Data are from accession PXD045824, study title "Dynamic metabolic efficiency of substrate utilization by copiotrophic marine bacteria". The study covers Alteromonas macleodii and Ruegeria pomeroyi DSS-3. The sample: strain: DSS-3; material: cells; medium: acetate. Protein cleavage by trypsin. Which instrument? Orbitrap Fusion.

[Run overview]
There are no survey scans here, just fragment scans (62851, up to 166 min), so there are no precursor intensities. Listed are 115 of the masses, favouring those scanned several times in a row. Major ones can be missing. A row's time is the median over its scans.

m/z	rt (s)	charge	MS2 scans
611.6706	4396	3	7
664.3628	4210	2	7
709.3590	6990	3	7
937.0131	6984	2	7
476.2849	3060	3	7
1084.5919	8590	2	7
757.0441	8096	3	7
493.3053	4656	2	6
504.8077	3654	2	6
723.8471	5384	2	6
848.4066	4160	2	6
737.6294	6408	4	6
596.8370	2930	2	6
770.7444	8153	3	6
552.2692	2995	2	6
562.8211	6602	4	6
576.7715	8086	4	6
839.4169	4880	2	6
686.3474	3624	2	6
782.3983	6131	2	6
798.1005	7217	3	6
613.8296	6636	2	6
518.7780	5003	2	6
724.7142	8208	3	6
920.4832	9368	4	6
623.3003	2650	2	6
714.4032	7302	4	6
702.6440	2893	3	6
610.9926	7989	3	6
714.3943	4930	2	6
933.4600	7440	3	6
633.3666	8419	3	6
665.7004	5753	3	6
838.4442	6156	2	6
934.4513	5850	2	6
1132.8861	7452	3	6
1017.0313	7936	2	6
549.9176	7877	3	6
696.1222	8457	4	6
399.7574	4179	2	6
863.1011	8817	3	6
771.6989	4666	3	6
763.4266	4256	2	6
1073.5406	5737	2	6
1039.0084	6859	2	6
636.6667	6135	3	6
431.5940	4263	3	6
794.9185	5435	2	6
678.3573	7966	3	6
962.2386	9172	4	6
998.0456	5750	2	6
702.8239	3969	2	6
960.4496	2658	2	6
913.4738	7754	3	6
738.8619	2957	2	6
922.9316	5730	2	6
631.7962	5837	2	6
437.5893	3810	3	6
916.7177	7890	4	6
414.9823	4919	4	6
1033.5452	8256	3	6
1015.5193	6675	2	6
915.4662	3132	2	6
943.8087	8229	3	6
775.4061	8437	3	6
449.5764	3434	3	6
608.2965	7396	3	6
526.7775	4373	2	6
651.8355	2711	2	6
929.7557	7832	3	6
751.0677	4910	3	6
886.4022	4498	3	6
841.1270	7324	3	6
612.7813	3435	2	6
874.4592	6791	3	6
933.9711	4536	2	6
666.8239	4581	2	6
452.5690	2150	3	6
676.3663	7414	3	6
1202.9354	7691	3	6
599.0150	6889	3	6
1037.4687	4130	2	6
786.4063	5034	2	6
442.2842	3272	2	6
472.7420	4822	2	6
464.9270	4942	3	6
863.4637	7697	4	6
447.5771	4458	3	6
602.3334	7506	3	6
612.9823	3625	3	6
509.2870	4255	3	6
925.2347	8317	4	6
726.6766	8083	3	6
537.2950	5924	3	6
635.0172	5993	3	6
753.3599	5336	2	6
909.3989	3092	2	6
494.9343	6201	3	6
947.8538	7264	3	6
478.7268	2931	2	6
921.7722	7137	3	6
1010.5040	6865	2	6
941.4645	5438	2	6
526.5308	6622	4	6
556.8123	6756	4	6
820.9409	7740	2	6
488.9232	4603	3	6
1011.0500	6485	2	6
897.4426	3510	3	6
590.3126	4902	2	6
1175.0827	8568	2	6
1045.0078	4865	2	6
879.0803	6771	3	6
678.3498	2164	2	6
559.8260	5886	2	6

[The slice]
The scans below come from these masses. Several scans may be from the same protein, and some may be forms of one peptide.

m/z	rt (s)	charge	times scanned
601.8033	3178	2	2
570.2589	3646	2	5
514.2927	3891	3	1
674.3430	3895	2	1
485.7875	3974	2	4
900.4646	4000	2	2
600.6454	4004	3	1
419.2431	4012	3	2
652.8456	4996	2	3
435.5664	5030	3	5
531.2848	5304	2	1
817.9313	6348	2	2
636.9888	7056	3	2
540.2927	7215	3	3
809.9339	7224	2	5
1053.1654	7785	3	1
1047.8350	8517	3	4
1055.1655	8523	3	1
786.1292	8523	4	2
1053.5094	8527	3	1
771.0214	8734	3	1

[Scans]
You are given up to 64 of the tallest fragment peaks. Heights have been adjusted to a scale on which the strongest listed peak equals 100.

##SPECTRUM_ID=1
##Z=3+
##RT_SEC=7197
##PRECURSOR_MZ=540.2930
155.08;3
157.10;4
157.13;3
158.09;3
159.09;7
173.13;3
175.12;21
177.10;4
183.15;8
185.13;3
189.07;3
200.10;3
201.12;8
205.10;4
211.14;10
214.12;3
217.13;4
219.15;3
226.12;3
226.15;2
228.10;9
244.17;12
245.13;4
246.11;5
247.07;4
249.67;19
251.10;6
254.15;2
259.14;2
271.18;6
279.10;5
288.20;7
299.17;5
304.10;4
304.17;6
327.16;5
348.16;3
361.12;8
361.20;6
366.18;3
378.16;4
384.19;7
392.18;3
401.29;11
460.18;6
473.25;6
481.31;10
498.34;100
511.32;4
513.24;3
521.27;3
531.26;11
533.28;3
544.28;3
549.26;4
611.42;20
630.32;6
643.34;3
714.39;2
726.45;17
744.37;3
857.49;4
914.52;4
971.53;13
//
Matched peaks: 175.12 -> y1 | 288.20 -> y2 | 401.29 -> y3 | 498.34 -> y4 | 249.67 -> y4++ | 611.42 -> y5 | 726.45 -> y6 | 857.49 -> y7 | 914.52 -> y8 | 971.53 -> y9 | 246.11 -> b3 | 549.26 -> b6 | 158.09 -> y1-NH3 | 271.18 -> y2-NH3 | 481.31 -> y4-NH3 | 228.10 -> b3-H2O | 327.16 -> b4-H2O | 384.19 -> b5-H2O | 531.26 -> b6-H2O | 630.32 -> b7-H2O | 744.37 -> b9-H2O | 521.27 -> a6 | 157.10 -> internal VG | 173.13 -> internal TV-CO | 177.10 -> internal GF-CO | 183.15 -> internal IP-CO | 189.07 -> internal GM | 201.12 -> internal TV | 205.10 -> internal GF | 211.14 -> internal IP | 214.12 -> internal VGG | 247.07 -> internal MD | 304.10 -> internal GMD | 304.17 -> internal VGF | 361.12 -> internal GGMD
Assignment: SGTVGFVGGMDIPLIR (99%)

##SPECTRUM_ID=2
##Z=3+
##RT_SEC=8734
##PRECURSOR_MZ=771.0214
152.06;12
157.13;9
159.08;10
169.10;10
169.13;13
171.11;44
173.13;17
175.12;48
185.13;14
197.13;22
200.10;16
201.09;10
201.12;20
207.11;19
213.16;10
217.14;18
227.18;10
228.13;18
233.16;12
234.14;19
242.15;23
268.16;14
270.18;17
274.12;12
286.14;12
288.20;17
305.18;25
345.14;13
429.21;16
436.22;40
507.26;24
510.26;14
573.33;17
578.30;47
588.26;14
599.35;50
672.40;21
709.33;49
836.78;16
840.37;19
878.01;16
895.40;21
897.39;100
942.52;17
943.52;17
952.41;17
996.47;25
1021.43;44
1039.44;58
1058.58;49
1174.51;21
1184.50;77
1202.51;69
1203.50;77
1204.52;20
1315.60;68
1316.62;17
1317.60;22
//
Matched peaks: 234.14 -> y2 | 305.18 -> y3 | 436.22 -> y4 | 507.26 -> y5 | 578.30 -> y6 | 709.33 -> y7 | 840.37 -> y8 | 897.39 -> y9 | 996.47 -> y10 | 429.21 -> b4 | 895.40 -> b8 | 952.41 -> b9 | 1039.44 -> b10 | 1202.51 -> b11 | 1315.60 -> b12 | 207.11 -> b2-H2O | 1021.43 -> b10-H2O | 1184.50 -> b11-H2O | 197.13 -> a2 | 1174.51 -> a11 | 159.08 -> internal AS | 171.11 -> internal IG | 201.09 -> internal AE | 213.16 -> internal LV | 270.18 -> internal LVG | 274.12 -> internal MAA
Assignment: (pyro)-QIGFAEHEGSYLVGMMAAMASK (99%)

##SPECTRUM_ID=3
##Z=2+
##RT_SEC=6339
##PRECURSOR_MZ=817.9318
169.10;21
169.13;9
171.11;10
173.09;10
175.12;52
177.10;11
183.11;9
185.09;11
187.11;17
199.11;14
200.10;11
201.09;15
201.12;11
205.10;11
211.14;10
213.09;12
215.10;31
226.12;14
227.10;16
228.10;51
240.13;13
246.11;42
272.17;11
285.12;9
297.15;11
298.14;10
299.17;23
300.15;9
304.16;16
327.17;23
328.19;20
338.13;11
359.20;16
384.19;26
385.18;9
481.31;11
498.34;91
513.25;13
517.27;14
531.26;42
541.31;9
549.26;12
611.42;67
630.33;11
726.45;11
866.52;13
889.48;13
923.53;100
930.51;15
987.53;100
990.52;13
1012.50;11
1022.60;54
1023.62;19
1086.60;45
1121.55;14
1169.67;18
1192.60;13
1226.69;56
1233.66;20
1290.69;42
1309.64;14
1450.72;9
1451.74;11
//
Against scan 1, the neutral mass is about 15.99 Da heavier. Recurring here: scan 1's b3, b6, y1, y4, y5 and y6. Shifted by that mass: scan 1's y8 to 930.51, y9 to 987.53.
Matched peaks: 175.12 -> y1 | 498.34 -> y4 | 611.42 -> y5 | 726.45 -> y6 | 930.51 -> y8 | 987.53 -> y9 | 1086.60 -> y10 | 1233.66 -> y11 | 1290.69 -> y12 | 246.11 -> b3 | 549.26 -> b6 | 481.31 -> y4-NH3 | 923.53 -> y9-CH4SO | 1022.60 -> y10-CH4SO | 1169.67 -> y11-CH4SO | 1226.69 -> y12-CH4SO | 228.10 -> b3-H2O | 327.17 -> b4-H2O | 384.19 -> b5-H2O | 531.26 -> b6-H2O | 177.10 -> internal GF-CO | 183.11 -> internal TV-H2O | 201.12 -> internal TV | 205.10 -> internal GF | 211.14 -> internal IP | 304.16 -> internal VGF
Assignment: SGTVGFVGGM(ox)DIPLIR (99%)

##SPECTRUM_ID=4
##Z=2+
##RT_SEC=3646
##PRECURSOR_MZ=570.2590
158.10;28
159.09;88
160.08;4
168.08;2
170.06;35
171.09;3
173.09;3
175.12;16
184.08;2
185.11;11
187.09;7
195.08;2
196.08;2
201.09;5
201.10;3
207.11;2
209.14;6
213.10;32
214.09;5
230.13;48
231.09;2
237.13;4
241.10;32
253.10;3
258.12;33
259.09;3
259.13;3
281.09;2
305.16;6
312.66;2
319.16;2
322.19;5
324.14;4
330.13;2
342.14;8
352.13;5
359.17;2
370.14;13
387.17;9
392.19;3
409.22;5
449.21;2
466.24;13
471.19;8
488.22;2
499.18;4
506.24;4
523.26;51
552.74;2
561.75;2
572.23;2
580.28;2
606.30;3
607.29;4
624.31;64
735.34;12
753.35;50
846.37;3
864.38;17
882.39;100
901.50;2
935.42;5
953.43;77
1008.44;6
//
Matched peaks: 175.12 -> y1 | 322.19 -> y2 | 409.22 -> y3 | 466.24 -> y4 | 523.26 -> y5 | 624.31 -> y6 | 312.66 -> y6++ | 753.35 -> y7 | 882.39 -> y8 | 953.43 -> y9 | 258.12 -> b2 | 387.17 -> b3 | 305.16 -> y2-NH3 | 392.19 -> y3-NH3 | 449.21 -> y4-NH3 | 506.24 -> y5-NH3 | 606.30 -> y6-H2O | 607.29 -> y6-NH3 | 735.34 -> y7-H2O | 864.38 -> y8-H2O | 935.42 -> y9-H2O | 230.13 -> a2 | 359.17 -> a3 | 561.75 -> p-NH3++ | 173.09 -> internal AE-CO | 201.09 -> internal AE | 259.09 -> internal EE | 330.13 -> internal AEE | 159.09 -> immonium W
Assignment: WAEETGGSFR (99%)

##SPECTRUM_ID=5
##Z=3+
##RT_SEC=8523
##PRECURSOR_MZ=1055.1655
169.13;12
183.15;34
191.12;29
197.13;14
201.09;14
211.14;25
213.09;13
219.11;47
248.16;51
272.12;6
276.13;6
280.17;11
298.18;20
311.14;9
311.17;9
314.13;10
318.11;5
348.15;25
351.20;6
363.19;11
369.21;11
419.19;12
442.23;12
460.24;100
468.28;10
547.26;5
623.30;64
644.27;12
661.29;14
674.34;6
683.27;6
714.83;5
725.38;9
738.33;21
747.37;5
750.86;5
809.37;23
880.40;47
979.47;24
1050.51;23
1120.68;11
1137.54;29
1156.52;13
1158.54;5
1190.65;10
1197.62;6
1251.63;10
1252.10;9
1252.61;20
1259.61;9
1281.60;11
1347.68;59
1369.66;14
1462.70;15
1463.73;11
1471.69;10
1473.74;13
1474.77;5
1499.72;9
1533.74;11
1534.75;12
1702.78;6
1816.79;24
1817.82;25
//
Matched peaks: nothing assigned
Assignment: no confident match

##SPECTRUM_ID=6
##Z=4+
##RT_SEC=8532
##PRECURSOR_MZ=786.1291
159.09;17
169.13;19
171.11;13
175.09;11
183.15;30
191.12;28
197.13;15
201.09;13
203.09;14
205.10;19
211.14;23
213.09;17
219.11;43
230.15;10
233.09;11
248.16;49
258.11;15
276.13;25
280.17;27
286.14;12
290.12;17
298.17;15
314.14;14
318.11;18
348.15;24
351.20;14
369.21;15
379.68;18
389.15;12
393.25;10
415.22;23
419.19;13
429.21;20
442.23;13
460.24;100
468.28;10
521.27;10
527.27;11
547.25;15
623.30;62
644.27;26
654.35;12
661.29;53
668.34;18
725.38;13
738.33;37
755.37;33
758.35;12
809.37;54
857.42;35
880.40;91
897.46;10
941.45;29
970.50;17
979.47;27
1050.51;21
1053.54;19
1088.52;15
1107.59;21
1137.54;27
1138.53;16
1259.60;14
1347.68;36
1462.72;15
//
Matched peaks: 248.16 -> y2 | 460.24 -> y4 | 623.30 -> y5 | 738.33 -> y6 | 809.37 -> y7 | 880.40 -> y8 | 979.47 -> y9 | 1050.51 -> y10 | 1137.54 -> y11 | 1347.68 -> y13 | 219.11 -> b2 | 348.15 -> b3 | 419.19 -> b4 | 547.25 -> b6 | 661.29 -> b7 | 758.35 -> b8 | 857.42 -> b9 | 970.50 -> b10 | 1259.60 -> b13 | 230.15 -> y2-H2O | 442.23 -> y4-H2O | 644.27 -> b7-NH3 | 1053.54 -> b11-H2O | 191.12 -> a2 | 169.13 -> internal PV-CO | 171.11 -> internal AV | 175.09 -> internal AM-CO | 183.15 -> internal PL-CO | 197.13 -> internal PV | 201.09 -> internal AE | 203.09 -> internal AM | 205.10 -> internal GF | 211.14 -> internal PL | 213.09 -> internal DP | 233.09 -> internal TM | 258.11 -> internal EAG | 276.13 -> internal GFA | 280.17 -> internal PLS-H2O | 290.12 -> internal TMG | 298.17 -> internal PLS | 314.14 -> internal PDT | 318.11 -> internal MAD | 369.21 -> internal PLSA | 389.15 -> internal AMAD | 468.28 -> internal PLSAV
Assignment: FAEAGANPVITMGFAMADPLSAVAADYPDTK (99%)

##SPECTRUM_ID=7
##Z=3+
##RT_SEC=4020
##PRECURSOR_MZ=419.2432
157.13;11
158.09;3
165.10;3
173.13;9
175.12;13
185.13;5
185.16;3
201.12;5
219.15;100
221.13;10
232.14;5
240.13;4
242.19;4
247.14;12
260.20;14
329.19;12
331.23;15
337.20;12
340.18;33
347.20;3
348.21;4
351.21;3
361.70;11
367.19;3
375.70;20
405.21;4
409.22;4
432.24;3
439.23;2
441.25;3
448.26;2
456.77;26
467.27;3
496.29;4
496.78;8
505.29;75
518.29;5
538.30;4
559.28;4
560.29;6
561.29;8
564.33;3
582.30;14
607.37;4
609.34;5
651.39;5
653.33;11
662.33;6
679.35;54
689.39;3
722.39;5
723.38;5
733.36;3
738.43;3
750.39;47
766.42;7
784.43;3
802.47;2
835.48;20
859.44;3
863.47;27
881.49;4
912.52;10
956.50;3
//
Matched peaks: 260.20 -> y2 | 331.23 -> y3 | 912.52 -> y8 | 456.77 -> y8++ | 505.29 -> y9++ | 337.20 -> y9+++ | 247.14 -> b2 | 441.25 -> b4 | 242.19 -> y2-H2O | 448.26 -> y8-NH3++ | 496.29 -> y9-H2O++ | 496.78 -> y9-NH3++ | 219.15 -> a2 | 351.21 -> internal PPR | 564.33 -> internal PPRVN | 582.30 -> internal PRVND | 653.33 -> internal PRVNDA | 679.35 -> internal PPRVND
Assignment: FVPPRVNDALK (99%)

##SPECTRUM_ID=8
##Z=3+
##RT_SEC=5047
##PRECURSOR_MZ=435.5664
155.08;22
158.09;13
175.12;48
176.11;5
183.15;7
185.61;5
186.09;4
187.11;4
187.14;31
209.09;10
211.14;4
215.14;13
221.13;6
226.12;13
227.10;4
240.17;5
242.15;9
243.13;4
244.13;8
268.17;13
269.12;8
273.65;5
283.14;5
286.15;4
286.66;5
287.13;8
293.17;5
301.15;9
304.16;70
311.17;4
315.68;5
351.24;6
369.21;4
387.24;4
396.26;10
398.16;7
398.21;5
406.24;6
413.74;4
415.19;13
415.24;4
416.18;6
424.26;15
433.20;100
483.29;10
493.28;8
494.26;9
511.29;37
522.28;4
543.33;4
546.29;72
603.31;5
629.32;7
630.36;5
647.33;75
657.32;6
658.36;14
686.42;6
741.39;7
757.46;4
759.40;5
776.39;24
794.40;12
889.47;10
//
Matched peaks: 175.12 -> y1 | 304.16 -> y2 | 433.20 -> y3 | 546.29 -> y4 | 273.65 -> y4++ | 647.33 -> y5 | 794.40 -> y6 | 244.13 -> b2 | 301.15 -> b3 | 398.21 -> b4 | 511.29 -> b5 | 658.36 -> b6 | 759.40 -> b7 | 158.09 -> y1-NH3 | 286.15 -> y2-H2O | 287.13 -> y2-NH3 | 415.19 -> y3-H2O | 416.18 -> y3-NH3 | 629.32 -> y5-H2O | 776.39 -> y6-H2O | 889.47 -> y7-H2O | 522.28 -> y9-H2O++ | 226.12 -> b2-H2O | 227.10 -> b2-NH3 | 283.14 -> b3-H2O | 493.28 -> b5-H2O | 494.26 -> b5-NH3 | 741.39 -> b7-H2O | 483.29 -> a5 | 630.36 -> a6 | 155.08 -> internal GP | 183.15 -> internal PL-CO | 187.14 -> internal TL-CO | 211.14 -> internal PL | 215.14 -> internal TL | 243.13 -> internal LE | 268.17 -> internal GPL | 396.26 -> internal KGPL
Assignment: DKGPLFTLEER (99%)

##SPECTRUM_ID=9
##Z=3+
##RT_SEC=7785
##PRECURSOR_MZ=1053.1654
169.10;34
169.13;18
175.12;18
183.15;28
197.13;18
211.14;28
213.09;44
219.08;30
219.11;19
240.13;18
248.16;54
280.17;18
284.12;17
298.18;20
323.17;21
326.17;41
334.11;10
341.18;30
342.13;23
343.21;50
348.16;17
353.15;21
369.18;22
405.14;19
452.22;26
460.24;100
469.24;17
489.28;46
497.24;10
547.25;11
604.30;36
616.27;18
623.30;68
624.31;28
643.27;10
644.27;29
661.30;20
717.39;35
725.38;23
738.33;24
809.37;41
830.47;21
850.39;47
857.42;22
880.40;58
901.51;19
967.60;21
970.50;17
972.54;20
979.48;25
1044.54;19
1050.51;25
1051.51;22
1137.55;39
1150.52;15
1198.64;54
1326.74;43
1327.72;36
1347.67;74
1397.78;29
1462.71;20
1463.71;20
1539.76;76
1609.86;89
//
Relative to scan 6, this peptide measures about 15.99 Da heavier. Shared peaks include that scan's y5, y6, y7, y8, y9, y10, y11 and y13.
Matched peaks: 248.16 -> y2 | 460.24 -> y4 | 623.30 -> y5 | 738.33 -> y6 | 809.37 -> y7 | 880.40 -> y8 | 979.48 -> y9 | 1050.51 -> y10 | 1137.55 -> y11 | 1347.67 -> y13 | 1462.71 -> y14 | 219.11 -> b2 | 348.16 -> b3 | 547.25 -> b6 | 661.30 -> b7 | 857.42 -> b9 | 970.50 -> b10 | 643.27 -> b7-H2O | 644.27 -> b7-NH3 | 280.17 -> internal PLS-H2O | 284.12 -> internal ADP | 298.18 -> internal PLS | 326.17 -> internal DPL | 334.11 -> internal M(ox)AD | 405.14 -> internal AM(ox)AD | 1463.71 -> y14 13C
Assignment: FAEAGANPVITMGFAM(ox)ADPLSAVAADYPDTK (55%) / FAEAGANPVITM(ox)GFAMADPLSAVAADYPDTK (45%)

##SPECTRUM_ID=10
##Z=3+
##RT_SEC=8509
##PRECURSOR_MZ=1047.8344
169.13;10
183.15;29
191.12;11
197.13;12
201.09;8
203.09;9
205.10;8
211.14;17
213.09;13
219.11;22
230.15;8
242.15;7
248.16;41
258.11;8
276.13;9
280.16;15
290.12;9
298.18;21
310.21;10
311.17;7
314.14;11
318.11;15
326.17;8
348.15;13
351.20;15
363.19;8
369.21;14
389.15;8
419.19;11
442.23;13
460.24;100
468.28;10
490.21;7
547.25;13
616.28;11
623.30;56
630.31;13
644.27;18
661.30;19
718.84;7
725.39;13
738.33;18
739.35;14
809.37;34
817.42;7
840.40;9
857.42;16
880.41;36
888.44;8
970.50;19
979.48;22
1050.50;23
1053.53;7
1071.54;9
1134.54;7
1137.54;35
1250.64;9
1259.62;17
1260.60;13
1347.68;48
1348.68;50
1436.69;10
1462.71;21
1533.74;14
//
Same neutral mass as scan 6, in a different charge state and at about the same time. Shared peaks include scan 6's y5, y6, y7, y8, y9, y10, y11 and y13.
Matched peaks: 248.16 -> y2 | 363.19 -> y3 | 460.24 -> y4 | 623.30 -> y5 | 738.33 -> y6 | 809.37 -> y7 | 880.41 -> y8 | 979.48 -> y9 | 1050.50 -> y10 | 1137.54 -> y11 | 1250.64 -> y12 | 1347.68 -> y13 | 1462.71 -> y14 | 1533.74 -> y15 | 219.11 -> b2 | 348.15 -> b3 | 419.19 -> b4 | 547.25 -> b6 | 661.30 -> b7 | 857.42 -> b9 | 970.50 -> b10 | 1071.54 -> b11 | 1259.62 -> b13 | 230.15 -> y2-H2O | 442.23 -> y4-H2O | 1134.54 -> y22-NH3++ | 644.27 -> b7-NH3 | 1053.53 -> b11-H2O | 191.12 -> a2 | 169.13 -> internal PV-CO | 183.15 -> internal PL-CO | 197.13 -> internal PV | 201.09 -> internal AE | 203.09 -> internal AM | 205.10 -> internal GF | 211.14 -> internal PL | 213.09 -> internal DP | 242.15 -> internal AVA | 258.11 -> internal EAG | 276.13 -> internal GFA | 280.16 -> internal PLS-H2O | 290.12 -> internal TMG | 298.18 -> internal PLS | 310.21 -> internal PVI | 311.17 -> internal NPV | 318.11 -> internal MAD | 326.17 -> internal DPL | 369.21 -> internal PLSA | 389.15 -> internal AMAD | 468.28 -> internal PLSAV | 1348.68 -> y13 13C
Assignment: FAEAGANPVITMGFAMADPLSAVAADYPDTK (99%)

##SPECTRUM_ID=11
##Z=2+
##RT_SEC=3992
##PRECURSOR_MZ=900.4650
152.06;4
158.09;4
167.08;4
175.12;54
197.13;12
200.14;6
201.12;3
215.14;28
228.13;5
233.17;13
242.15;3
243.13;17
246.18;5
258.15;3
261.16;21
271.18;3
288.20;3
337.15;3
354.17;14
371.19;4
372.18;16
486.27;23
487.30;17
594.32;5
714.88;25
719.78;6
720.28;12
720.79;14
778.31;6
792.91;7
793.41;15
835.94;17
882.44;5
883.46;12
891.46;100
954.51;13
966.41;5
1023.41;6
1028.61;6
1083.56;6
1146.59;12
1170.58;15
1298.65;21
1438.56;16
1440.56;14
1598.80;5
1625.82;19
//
Matched peaks: 175.12 -> y1 | 288.20 -> y2 | 487.30 -> y4 | 486.27 -> y8++ | 594.32 -> y10++ | 714.88 -> y12++ | 835.94 -> y14++ | 243.13 -> b2 | 372.18 -> b3 | 1625.82 -> b14 | 158.09 -> y1-NH3 | 271.18 -> y2-NH3 | 883.46 -> y7-NH3 | 954.51 -> y8-NH3 | 1083.56 -> y9-NH3 | 1170.58 -> y10-NH3 | 1298.65 -> y11-NH3 | 354.17 -> b3-H2O | 215.14 -> a2 | 891.46 -> p-H2O++ | 242.15 -> internal LQ | 371.19 -> internal ELQ
Assignment: EIELQSEAQREQALR (99%)

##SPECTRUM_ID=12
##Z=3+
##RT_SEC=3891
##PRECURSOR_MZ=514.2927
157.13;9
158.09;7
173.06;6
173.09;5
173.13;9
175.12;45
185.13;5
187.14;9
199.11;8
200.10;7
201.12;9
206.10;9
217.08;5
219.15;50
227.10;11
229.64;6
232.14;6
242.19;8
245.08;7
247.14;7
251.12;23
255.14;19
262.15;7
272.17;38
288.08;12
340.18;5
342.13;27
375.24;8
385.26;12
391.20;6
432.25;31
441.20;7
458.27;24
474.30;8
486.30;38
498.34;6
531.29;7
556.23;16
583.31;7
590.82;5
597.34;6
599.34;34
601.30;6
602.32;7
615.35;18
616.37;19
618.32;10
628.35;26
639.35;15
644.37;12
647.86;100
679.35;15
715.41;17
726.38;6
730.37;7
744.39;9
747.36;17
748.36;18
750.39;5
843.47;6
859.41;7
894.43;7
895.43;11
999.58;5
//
Against scan 7, the neutral mass is about 285.15 Da heavier. Recurring here: that scan's b2. Moved by the same mass, divided by the ion's charge: that scan's y3 to 616.37 (y5 here), y8++ to 599.34 (y10++ here), y9++ to 647.86 (y11++ here), y9+++ to 432.25 (y11+++ here).
Matched peaks: 175.12 -> y1 | 616.37 -> y5 | 599.34 -> y10++ | 647.86 -> y11++ | 432.25 -> y11+++ | 247.14 -> b2 | 597.34 -> b5 | 158.09 -> y1-NH3 | 590.82 -> y10-NH3++ | 639.35 -> y11-NH3++ | 219.15 -> a2 | 679.35 -> internal PPRVND
Assignment: FVPPRVNDALKER (90%)
Probably mixed in: LKPEDVDEETLPR (3+, m/z 514.27): 242.19 -> b2 | 272.17 -> y2 | 385.26 -> y3 | 486.30 -> y4 | 583.31 -> b5 | 615.35 -> y5 | 744.39 -> y6 | 859.41 -> y7

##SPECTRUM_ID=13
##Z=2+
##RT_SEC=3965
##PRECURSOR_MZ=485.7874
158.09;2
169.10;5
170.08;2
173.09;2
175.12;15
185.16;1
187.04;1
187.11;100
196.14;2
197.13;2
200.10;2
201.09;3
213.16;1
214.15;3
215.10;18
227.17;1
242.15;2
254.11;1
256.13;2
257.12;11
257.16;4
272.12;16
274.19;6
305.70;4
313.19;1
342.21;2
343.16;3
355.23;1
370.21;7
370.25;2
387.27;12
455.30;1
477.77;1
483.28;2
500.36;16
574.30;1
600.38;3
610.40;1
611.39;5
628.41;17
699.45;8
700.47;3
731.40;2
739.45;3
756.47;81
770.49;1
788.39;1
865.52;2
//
Matched peaks: 175.12 -> y1 | 274.19 -> y2 | 387.27 -> y3 | 500.36 -> y4 | 628.41 -> y5 | 699.45 -> y6 | 756.47 -> y7 | 215.10 -> b2 | 272.12 -> b3 | 343.16 -> b4 | 158.09 -> y1-NH3 | 257.16 -> y2-NH3 | 370.25 -> y3-NH3 | 611.39 -> y5-NH3 | 739.45 -> y7-NH3 | 254.11 -> b3-H2O | 187.11 -> a2 | 185.16 -> internal IV-CO | 200.10 -> internal AQ | 213.16 -> internal IV | 214.15 -> internal QI-CO | 227.17 -> internal II | 242.15 -> internal QI | 257.12 -> internal GAQ | 313.19 -> internal AQI | 355.23 -> internal QII | 370.21 -> internal GAQI
Assignment: DVGAQIIVR (99%)

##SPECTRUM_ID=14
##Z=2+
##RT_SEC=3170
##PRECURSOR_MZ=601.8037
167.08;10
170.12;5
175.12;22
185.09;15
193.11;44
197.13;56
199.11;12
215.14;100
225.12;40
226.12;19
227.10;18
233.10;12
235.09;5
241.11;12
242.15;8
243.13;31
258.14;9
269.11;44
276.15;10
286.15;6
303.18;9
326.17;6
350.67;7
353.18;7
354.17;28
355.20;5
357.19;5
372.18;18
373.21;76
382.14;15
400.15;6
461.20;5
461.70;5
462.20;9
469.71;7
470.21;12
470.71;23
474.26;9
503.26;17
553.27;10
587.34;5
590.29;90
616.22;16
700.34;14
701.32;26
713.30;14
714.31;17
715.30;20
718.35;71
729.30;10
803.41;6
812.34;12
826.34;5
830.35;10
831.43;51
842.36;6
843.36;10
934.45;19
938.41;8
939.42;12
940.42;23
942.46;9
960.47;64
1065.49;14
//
Compared with scan 11, the neutral mass is about 597.32 Da lighter. The peaks in common include that scan's b2, b3 and y1.
Matched peaks: 175.12 -> y1 | 303.18 -> y2 | 503.26 -> y4 | 590.29 -> y5 | 718.35 -> y6 | 831.43 -> y7 | 960.47 -> y8 | 243.13 -> b2 | 372.18 -> b3 | 286.15 -> y2-NH3 | 357.19 -> y3-NH3 | 701.32 -> y6-NH3 | 350.67 -> y6-H2O++ | 942.46 -> y8-H2O | 225.12 -> b2-H2O | 354.17 -> b3-H2O | 215.14 -> a2 | 242.15 -> internal LQ
Assignment: EIELQSEAQR (99%)
Probably mixed in: HMMTDLTPEK (2+, m/z 601.78): 269.11 -> b2 | 276.15 -> y2 | 373.21 -> y3 | 400.15 -> b3 | 474.26 -> y4 | 587.34 -> y5 | 616.22 -> b5 | 729.30 -> b6 | 803.41 -> y7 | 830.35 -> b7 | 934.45 -> y8 | 1065.49 -> y9

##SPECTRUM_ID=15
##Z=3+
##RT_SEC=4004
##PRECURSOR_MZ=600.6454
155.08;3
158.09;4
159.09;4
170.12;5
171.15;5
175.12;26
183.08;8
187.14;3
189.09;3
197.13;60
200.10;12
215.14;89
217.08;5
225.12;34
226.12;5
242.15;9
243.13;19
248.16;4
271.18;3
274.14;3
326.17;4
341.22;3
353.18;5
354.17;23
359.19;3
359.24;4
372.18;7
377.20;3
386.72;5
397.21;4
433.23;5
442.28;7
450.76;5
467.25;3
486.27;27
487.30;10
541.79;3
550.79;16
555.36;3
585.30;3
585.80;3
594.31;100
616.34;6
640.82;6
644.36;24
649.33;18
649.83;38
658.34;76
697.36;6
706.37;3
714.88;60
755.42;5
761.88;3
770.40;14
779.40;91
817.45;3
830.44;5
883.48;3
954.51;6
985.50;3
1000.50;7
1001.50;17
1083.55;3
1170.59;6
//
The same neutral mass as scan 11, at another charge and at about the same time. Recurring here: scan 11's b2, b3, y1, y4, y8++, y10++ and y12++.
Matched peaks: 175.12 -> y1 | 359.24 -> y3 | 487.30 -> y4 | 616.34 -> y5 | 386.72 -> y6++ | 450.76 -> y7++ | 486.27 -> y8++ | 550.79 -> y9++ | 594.31 -> y10++ | 658.34 -> y11++ | 714.88 -> y12++ | 779.40 -> y13++ | 243.13 -> b2 | 372.18 -> b3 | 158.09 -> y1-NH3 | 271.18 -> y2-NH3 | 755.42 -> y6-NH3 | 883.48 -> y7-NH3 | 954.51 -> y8-NH3 | 1083.55 -> y9-NH3 | 541.79 -> y9-H2O++ | 1170.59 -> y10-NH3 | 585.30 -> y10-H2O++ | 585.80 -> y10-NH3++ | 649.33 -> y11-H2O++ | 649.83 -> y11-NH3++ | 706.37 -> y12-NH3++ | 770.40 -> y13-H2O++ | 225.12 -> b2-H2O | 354.17 -> b3-H2O | 467.25 -> b4-H2O | 215.14 -> a2 | 189.09 -> internal SE-CO | 217.08 -> internal SE | 242.15 -> internal LQ
Assignment: EIELQSEAQREQALR (99%)
Probably mixed in: AQGNWPGIETK (2+, m/z 600.80): 200.10 -> b2 | 248.16 -> y2 | 377.20 -> y3 | 644.36 -> y6 | 830.44 -> y7 | 1001.50 -> y9

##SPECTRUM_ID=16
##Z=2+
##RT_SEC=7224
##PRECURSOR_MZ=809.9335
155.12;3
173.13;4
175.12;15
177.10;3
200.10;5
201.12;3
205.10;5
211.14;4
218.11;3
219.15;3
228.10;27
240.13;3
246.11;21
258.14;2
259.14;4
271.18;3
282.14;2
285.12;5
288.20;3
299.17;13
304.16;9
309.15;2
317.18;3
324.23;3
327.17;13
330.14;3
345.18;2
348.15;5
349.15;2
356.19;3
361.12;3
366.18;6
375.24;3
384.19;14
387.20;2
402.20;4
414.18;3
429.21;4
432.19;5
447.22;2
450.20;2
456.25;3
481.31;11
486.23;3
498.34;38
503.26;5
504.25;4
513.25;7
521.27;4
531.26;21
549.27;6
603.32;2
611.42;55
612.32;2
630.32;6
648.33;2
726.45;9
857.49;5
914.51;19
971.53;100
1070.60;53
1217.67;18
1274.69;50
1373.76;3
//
Same neutral mass as scan 1, at another charge and at about the same time. The peaks in common include that scan's y1, y2, y4, y5, y6, y7, y8 and y9.
Matched peaks: 175.12 -> y1 | 288.20 -> y2 | 498.34 -> y4 | 611.42 -> y5 | 726.45 -> y6 | 857.49 -> y7 | 914.51 -> y8 | 971.53 -> y9 | 1070.60 -> y10 | 1217.67 -> y11 | 1274.69 -> y12 | 1373.76 -> y13 | 246.11 -> b3 | 345.18 -> b4 | 402.20 -> b5 | 549.27 -> b6 | 648.33 -> b7 | 271.18 -> y2-NH3 | 481.31 -> y4-NH3 | 228.10 -> b3-H2O | 327.17 -> b4-H2O | 384.19 -> b5-H2O | 531.26 -> b6-H2O | 630.32 -> b7-H2O | 218.11 -> a3 | 317.18 -> a4 | 521.27 -> a6 | 173.13 -> internal TV-CO | 177.10 -> internal GF-CO | 201.12 -> internal TV | 205.10 -> internal GF | 211.14 -> internal IP | 240.13 -> internal GTV-H2O | 258.14 -> internal GTV | 304.16 -> internal VGF | 324.23 -> internal IPL | 361.12 -> internal GGMD
Assignment: SGTVGFVGGMDIPLIR (99%)

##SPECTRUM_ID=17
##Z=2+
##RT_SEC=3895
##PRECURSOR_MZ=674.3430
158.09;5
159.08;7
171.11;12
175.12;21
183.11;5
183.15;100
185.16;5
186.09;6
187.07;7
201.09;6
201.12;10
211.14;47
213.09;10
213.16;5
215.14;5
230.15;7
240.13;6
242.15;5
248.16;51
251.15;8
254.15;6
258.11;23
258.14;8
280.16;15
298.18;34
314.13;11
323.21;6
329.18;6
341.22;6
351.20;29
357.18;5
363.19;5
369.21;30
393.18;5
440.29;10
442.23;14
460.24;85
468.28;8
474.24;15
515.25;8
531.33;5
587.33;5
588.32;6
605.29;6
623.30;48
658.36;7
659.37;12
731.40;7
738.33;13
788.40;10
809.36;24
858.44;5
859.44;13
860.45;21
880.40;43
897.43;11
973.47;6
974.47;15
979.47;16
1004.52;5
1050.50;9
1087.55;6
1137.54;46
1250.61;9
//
Compared with scan 10, this peptide measures about 1793.81 Da lighter. Shared peaks include that scan's y5, y6, y7, y8, y9, y10, y11 and y12.
Matched peaks: 248.16 -> y2 | 363.19 -> y3 | 460.24 -> y4 | 623.30 -> y5 | 738.33 -> y6 | 809.36 -> y7 | 880.40 -> y8 | 979.47 -> y9 | 1050.50 -> y10 | 1137.54 -> y11 | 1250.61 -> y12 | 211.14 -> b2 | 298.18 -> b3 | 369.21 -> b4 | 468.28 -> b5 | 230.15 -> y2-H2O | 442.23 -> y4-H2O | 605.29 -> y5-H2O | 280.16 -> b3-H2O | 351.20 -> b4-H2O | 183.15 -> a2 | 341.22 -> a4 | 159.08 -> internal SA | 171.11 -> internal AV | 183.11 -> internal LS-H2O | 187.07 -> internal AD | 201.12 -> internal LS | 213.09 -> internal PD | 240.13 -> internal SAV-H2O | 242.15 -> internal AVA | 258.11 -> internal AAD | 258.14 -> internal SAV | 314.13 -> internal PDT | 329.18 -> internal SAVA | 357.18 -> internal VAAD
Assignment: PLSAVAADYPDTK (99%)

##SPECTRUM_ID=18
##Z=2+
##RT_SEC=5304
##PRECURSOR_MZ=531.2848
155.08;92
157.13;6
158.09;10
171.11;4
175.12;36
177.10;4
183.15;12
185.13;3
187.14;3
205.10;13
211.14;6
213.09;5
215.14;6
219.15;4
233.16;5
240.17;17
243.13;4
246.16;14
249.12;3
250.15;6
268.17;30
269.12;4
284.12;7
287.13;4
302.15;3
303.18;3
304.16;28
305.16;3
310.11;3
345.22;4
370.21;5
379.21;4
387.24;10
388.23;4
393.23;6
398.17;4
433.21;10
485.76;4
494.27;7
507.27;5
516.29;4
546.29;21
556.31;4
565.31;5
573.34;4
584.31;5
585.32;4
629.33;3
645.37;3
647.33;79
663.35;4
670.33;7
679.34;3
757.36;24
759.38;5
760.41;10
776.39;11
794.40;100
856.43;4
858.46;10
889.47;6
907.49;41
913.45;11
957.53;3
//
Relative to scan 8, this peptide measures about 243.12 Da lighter. Shared peaks include that scan's y1, y2, y3, y4, y5 and y6. Shifted by that mass: that scan's b4 to 155.08 (b2 here), b5 to 268.17 (b3 here).
Matched peaks: 175.12 -> y1 | 304.16 -> y2 | 433.21 -> y3 | 546.29 -> y4 | 647.33 -> y5 | 794.40 -> y6 | 907.49 -> y7 | 155.08 -> b2 | 268.17 -> b3 | 158.09 -> y1-NH3 | 287.13 -> y2-NH3 | 776.39 -> y6-H2O | 889.47 -> y7-H2O | 250.15 -> b3-H2O | 240.17 -> a3 | 183.15 -> internal PL-CO | 187.14 -> internal TL-CO | 211.14 -> internal PL | 215.14 -> internal TL | 243.13 -> internal LE | 249.12 -> internal FT
Assignment: GPLFTLEER (99%)

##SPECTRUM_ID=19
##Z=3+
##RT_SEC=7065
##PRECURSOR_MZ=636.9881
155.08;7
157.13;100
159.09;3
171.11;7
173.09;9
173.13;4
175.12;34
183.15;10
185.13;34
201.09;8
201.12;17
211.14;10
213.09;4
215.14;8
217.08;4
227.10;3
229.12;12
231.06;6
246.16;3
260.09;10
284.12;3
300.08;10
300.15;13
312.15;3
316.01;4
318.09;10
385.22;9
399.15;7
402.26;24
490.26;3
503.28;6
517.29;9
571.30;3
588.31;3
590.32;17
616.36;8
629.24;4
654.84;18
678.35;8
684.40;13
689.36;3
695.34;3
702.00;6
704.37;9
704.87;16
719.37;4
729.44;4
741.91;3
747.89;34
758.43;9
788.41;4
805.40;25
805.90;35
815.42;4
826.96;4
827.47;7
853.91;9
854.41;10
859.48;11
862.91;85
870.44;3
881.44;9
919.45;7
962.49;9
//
Matched peaks: 175.12 -> y1 | 402.26 -> y3 | 719.37 -> y6 | 490.26 -> y8++ | 590.32 -> y10++ | 654.84 -> y11++ | 704.37 -> y12++ | 747.89 -> y13++ | 805.40 -> y14++ | 862.91 -> y15++ | 919.45 -> y16++ | 185.13 -> b2 | 300.15 -> b3 | 571.30 -> y5-NH3 | 815.42 -> y7-NH3 | 962.49 -> y8-NH3 | 853.91 -> y15-H2O++ | 854.41 -> y15-NH3++ | 157.13 -> a2 | 173.13 -> internal TV-CO | 201.12 -> internal TV | 229.12 -> internal LD | 231.06 -> internal DD | 300.08 -> internal DDS-H2O | 318.09 -> internal DDS | 704.87 -> y12++ 13C | 805.90 -> y14++ 13C
Assignment: ALDDSVETVFLMADARR (99%)

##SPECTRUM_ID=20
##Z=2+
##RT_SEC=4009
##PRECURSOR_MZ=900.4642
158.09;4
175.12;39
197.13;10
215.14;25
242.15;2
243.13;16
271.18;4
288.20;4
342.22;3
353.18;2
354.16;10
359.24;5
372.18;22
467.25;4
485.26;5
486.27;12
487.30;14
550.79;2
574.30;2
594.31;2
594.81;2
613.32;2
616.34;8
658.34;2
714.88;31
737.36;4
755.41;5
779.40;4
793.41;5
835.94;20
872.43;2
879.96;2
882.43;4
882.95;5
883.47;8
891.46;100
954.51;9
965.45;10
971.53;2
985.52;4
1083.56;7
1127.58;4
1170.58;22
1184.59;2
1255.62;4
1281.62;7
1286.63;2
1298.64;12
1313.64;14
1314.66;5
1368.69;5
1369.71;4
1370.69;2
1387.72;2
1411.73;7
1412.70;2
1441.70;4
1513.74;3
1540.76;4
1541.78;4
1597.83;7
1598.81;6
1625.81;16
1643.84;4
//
Same neutral mass as scan 15, at another charge and at about the same time. Shared peaks include scan 15's y4, y5, y8++, y9++, y10++, y11++, y12++ and y13++.
Matched peaks: 175.12 -> y1 | 288.20 -> y2 | 359.24 -> y3 | 487.30 -> y4 | 616.34 -> y5 | 971.53 -> y8 | 486.27 -> y8++ | 550.79 -> y9++ | 594.31 -> y10++ | 658.34 -> y11++ | 714.88 -> y12++ | 779.40 -> y13++ | 835.94 -> y14++ | 243.13 -> b2 | 372.18 -> b3 | 485.26 -> b4 | 613.32 -> b5 | 1184.59 -> b10 | 1313.64 -> b11 | 1441.70 -> b12 | 1625.81 -> b14 | 158.09 -> y1-NH3 | 271.18 -> y2-NH3 | 342.22 -> y3-NH3 | 755.41 -> y6-NH3 | 883.47 -> y7-NH3 | 954.51 -> y8-NH3 | 1083.56 -> y9-NH3 | 1170.58 -> y10-NH3 | 1298.64 -> y11-NH3 | 1411.73 -> y12-NH3 | 1540.76 -> y13-NH3 | 354.16 -> b3-H2O | 467.25 -> b4-H2O | 215.14 -> a2 | 891.46 -> p-H2O++ | 242.15 -> internal LQ | 594.81 -> y10++ 13C
Assignment: EIELQSEAQREQALR (99%)

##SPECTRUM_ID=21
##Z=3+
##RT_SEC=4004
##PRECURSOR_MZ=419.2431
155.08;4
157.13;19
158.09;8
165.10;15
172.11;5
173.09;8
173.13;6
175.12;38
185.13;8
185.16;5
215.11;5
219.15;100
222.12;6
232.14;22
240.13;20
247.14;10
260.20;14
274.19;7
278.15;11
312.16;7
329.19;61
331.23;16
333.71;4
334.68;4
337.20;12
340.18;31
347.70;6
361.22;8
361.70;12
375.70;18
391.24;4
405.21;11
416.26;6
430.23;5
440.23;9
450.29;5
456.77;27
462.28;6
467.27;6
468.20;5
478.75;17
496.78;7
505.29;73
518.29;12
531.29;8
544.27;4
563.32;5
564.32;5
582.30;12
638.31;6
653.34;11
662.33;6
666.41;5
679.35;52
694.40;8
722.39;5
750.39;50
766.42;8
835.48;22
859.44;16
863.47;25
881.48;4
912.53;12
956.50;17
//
Same precursor as scan 7 and at about the same time. Recurring here: scan 7's b2, y2, y3, y8, y8++, y9++ and y9+++.
Matched peaks: 260.20 -> y2 | 331.23 -> y3 | 912.53 -> y8 | 456.77 -> y8++ | 505.29 -> y9++ | 337.20 -> y9+++ | 247.14 -> b2 | 496.78 -> y9-NH3++ | 219.15 -> a2 | 450.29 -> internal VPPR | 564.32 -> internal PPRVN | 582.30 -> internal PRVND | 653.34 -> internal PRVNDA | 679.35 -> internal PPRVND
Assignment: FVPPRVNDALK (90%)
Probably mixed in: AKTQDFTAIMK (3+, m/z 418.56): 278.15 -> y2 | 391.24 -> y3 | 462.28 -> y4 | 544.27 -> b5 | 563.32 -> y5

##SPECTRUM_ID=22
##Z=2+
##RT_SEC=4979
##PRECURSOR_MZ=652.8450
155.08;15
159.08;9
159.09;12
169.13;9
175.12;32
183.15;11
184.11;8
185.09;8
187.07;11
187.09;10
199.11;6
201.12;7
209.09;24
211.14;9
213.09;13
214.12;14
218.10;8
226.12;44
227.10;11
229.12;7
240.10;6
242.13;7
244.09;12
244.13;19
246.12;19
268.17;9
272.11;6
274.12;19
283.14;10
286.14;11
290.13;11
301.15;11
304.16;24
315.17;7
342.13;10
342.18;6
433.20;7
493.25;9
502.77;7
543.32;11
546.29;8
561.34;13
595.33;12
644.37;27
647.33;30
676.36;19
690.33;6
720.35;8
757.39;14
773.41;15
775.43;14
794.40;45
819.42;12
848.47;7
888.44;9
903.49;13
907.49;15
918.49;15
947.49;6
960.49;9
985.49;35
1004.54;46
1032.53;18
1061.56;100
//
Same neutral mass as scan 8, in a different charge state. Recurring here: that scan's b2, b3, y1, y2, y3, y4, y5 and y6.
Matched peaks: 175.12 -> y1 | 304.16 -> y2 | 433.20 -> y3 | 546.29 -> y4 | 647.33 -> y5 | 794.40 -> y6 | 907.49 -> y7 | 1004.54 -> y8 | 502.77 -> y8++ | 1061.56 -> y9 | 595.33 -> y10++ | 244.13 -> b2 | 301.15 -> b3 | 315.17 -> y5-H2O++ | 226.12 -> b2-H2O | 227.10 -> b2-NH3 | 283.14 -> b3-H2O | 155.08 -> internal GP | 183.15 -> internal PL-CO | 211.14 -> internal PL | 268.17 -> internal GPL
Assignment: DKGPLFTLEER (99%)
Probably mixed in: WMPDEPLTASR (2+, m/z 651.81): 644.37 -> y6 | 773.41 -> y7 | 888.44 -> y8 | 985.49 -> y9

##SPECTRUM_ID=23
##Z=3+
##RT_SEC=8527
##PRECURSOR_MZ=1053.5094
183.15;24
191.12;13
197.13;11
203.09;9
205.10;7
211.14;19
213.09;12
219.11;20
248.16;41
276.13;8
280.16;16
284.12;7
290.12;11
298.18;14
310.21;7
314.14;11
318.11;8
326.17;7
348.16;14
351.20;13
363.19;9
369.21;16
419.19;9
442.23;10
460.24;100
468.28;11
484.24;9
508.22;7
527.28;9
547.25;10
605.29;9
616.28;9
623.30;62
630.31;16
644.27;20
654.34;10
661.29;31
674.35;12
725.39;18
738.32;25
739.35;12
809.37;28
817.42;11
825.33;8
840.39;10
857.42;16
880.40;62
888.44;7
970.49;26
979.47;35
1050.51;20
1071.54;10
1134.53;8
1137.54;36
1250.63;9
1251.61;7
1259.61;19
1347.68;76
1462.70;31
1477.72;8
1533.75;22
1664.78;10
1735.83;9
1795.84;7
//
Matched peaks: 248.16 -> y2 | 363.19 -> y3 | 460.24 -> y4 | 623.30 -> y5 | 738.32 -> y6 | 809.37 -> y7 | 880.40 -> y8 | 979.47 -> y9 | 1050.51 -> y10 | 1137.54 -> y11 | 1250.63 -> y12 | 1347.68 -> y13 | 674.35 -> y13++ | 1462.70 -> y14 | 1533.75 -> y15 | 219.11 -> b2 | 348.16 -> b3 | 419.19 -> b4 | 547.25 -> b6 | 661.29 -> b7 | 857.42 -> b9 | 970.49 -> b10 | 1071.54 -> b11 | 1259.61 -> b13 | 1477.72 -> b15 | 442.23 -> y4-H2O | 605.29 -> y5-H2O | 644.27 -> b7-NH3 | 840.39 -> b9-NH3 | 191.12 -> a2 | 183.15 -> internal PL-CO | 197.13 -> internal PV | 205.10 -> internal GF | 211.14 -> internal PL | 213.09 -> internal DP | 276.13 -> internal GFA | 280.16 -> internal PLS-H2O | 284.12 -> internal ADP | 290.12 -> internal TMG | 298.18 -> internal PLS | 310.21 -> internal PVI | 326.17 -> internal DPL | 369.21 -> internal PLSA | 468.28 -> internal PLSAV
Assignment: FAEAGANPVITMGFAM(ox)ADPLSAVAADYPDTK isolated at M+1 (80%) / FAEAGANPVITM(ox)GFAMADPLSAVAADYPDTK isolated at M+1 (10%)

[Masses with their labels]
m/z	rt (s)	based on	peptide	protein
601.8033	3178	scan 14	EIELQSEAQR	Sugar ABC transporter, periplasmic sugar-binding protein (Q5LXG2)
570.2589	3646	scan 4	WAEETGGSFR	Sugar ABC transporter, periplasmic sugar-binding protein (Q5LXG2)
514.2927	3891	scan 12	FVPPRVNDALKER	coaD
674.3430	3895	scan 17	PLSAVAADYPDTK	Sugar ABC transporter, periplasmic sugar-binding protein (Q5LXG2)
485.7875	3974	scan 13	DVGAQIIVR	coaD
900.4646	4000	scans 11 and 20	EIELQSEAQREQALR	Sugar ABC transporter, periplasmic sugar-binding protein (Q5LXG2)
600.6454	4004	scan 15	EIELQSEAQREQALR	Sugar ABC transporter, periplasmic sugar-binding protein (Q5LXG2)
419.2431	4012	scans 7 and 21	FVPPRVNDALK	coaD
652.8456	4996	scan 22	DKGPLFTLEER	coaD
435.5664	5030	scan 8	DKGPLFTLEER	coaD
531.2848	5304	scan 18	GPLFTLEER	coaD
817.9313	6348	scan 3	SGTVGFVGGM(ox)DIPLIR	Sugar ABC transporter, periplasmic sugar-binding protein (Q5LXG2)
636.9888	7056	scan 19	ALDDSVETVFLMADARR	coaD
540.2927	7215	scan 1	SGTVGFVGGMDIPLIR	Sugar ABC transporter, periplasmic sugar-binding protein (Q5LXG2)
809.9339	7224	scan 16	SGTVGFVGGMDIPLIR	Sugar ABC transporter, periplasmic sugar-binding protein (Q5LXG2)
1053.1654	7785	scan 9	FAEAGANPVITMGFAM(ox)ADPLSAVAADYPDTK (site uncertain)	Sugar ABC transporter, periplasmic sugar-binding protein (Q5LXG2)
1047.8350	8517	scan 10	FAEAGANPVITMGFAMADPLSAVAADYPDTK	Sugar ABC transporter, periplasmic sugar-binding protein (Q5LXG2)
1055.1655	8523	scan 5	unassigned	-
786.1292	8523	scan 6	FAEAGANPVITMGFAMADPLSAVAADYPDTK	Sugar ABC transporter, periplasmic sugar-binding protein (Q5LXG2)
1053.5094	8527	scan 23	FAEAGANPVITMGFAM(ox)ADPLSAVAADYPDTK isolated at M+1 (site uncertain)	Sugar ABC transporter, periplasmic sugar-binding protein (Q5LXG2)
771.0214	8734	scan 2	(pyro)-QIGFAEHEGSYLVGMMAAMASK	Sugar ABC transporter, periplasmic sugar-binding protein (Q5LXG2)

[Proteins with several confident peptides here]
- Scans 1, 2, 3, 4, 6, 9, 10, 11, 14, 15, 16, 17, 20 and 23: 7 peptides of Sugar ABC transporter, periplasmic sugar-binding protein (SPO0379, Q5LXG2). These scans cover residues 50-74, 76-106 and 122-159 of its 332 residues.
- Scans 7, 8, 12, 13, 18, 19, 21 and 22: 6 peptides of Phosphopantetheine adenylyltransferase (coaD, Q5LRC9). These scans cover residues 40-50, 84-92, 112-128 and 149-161 of its 165 residues.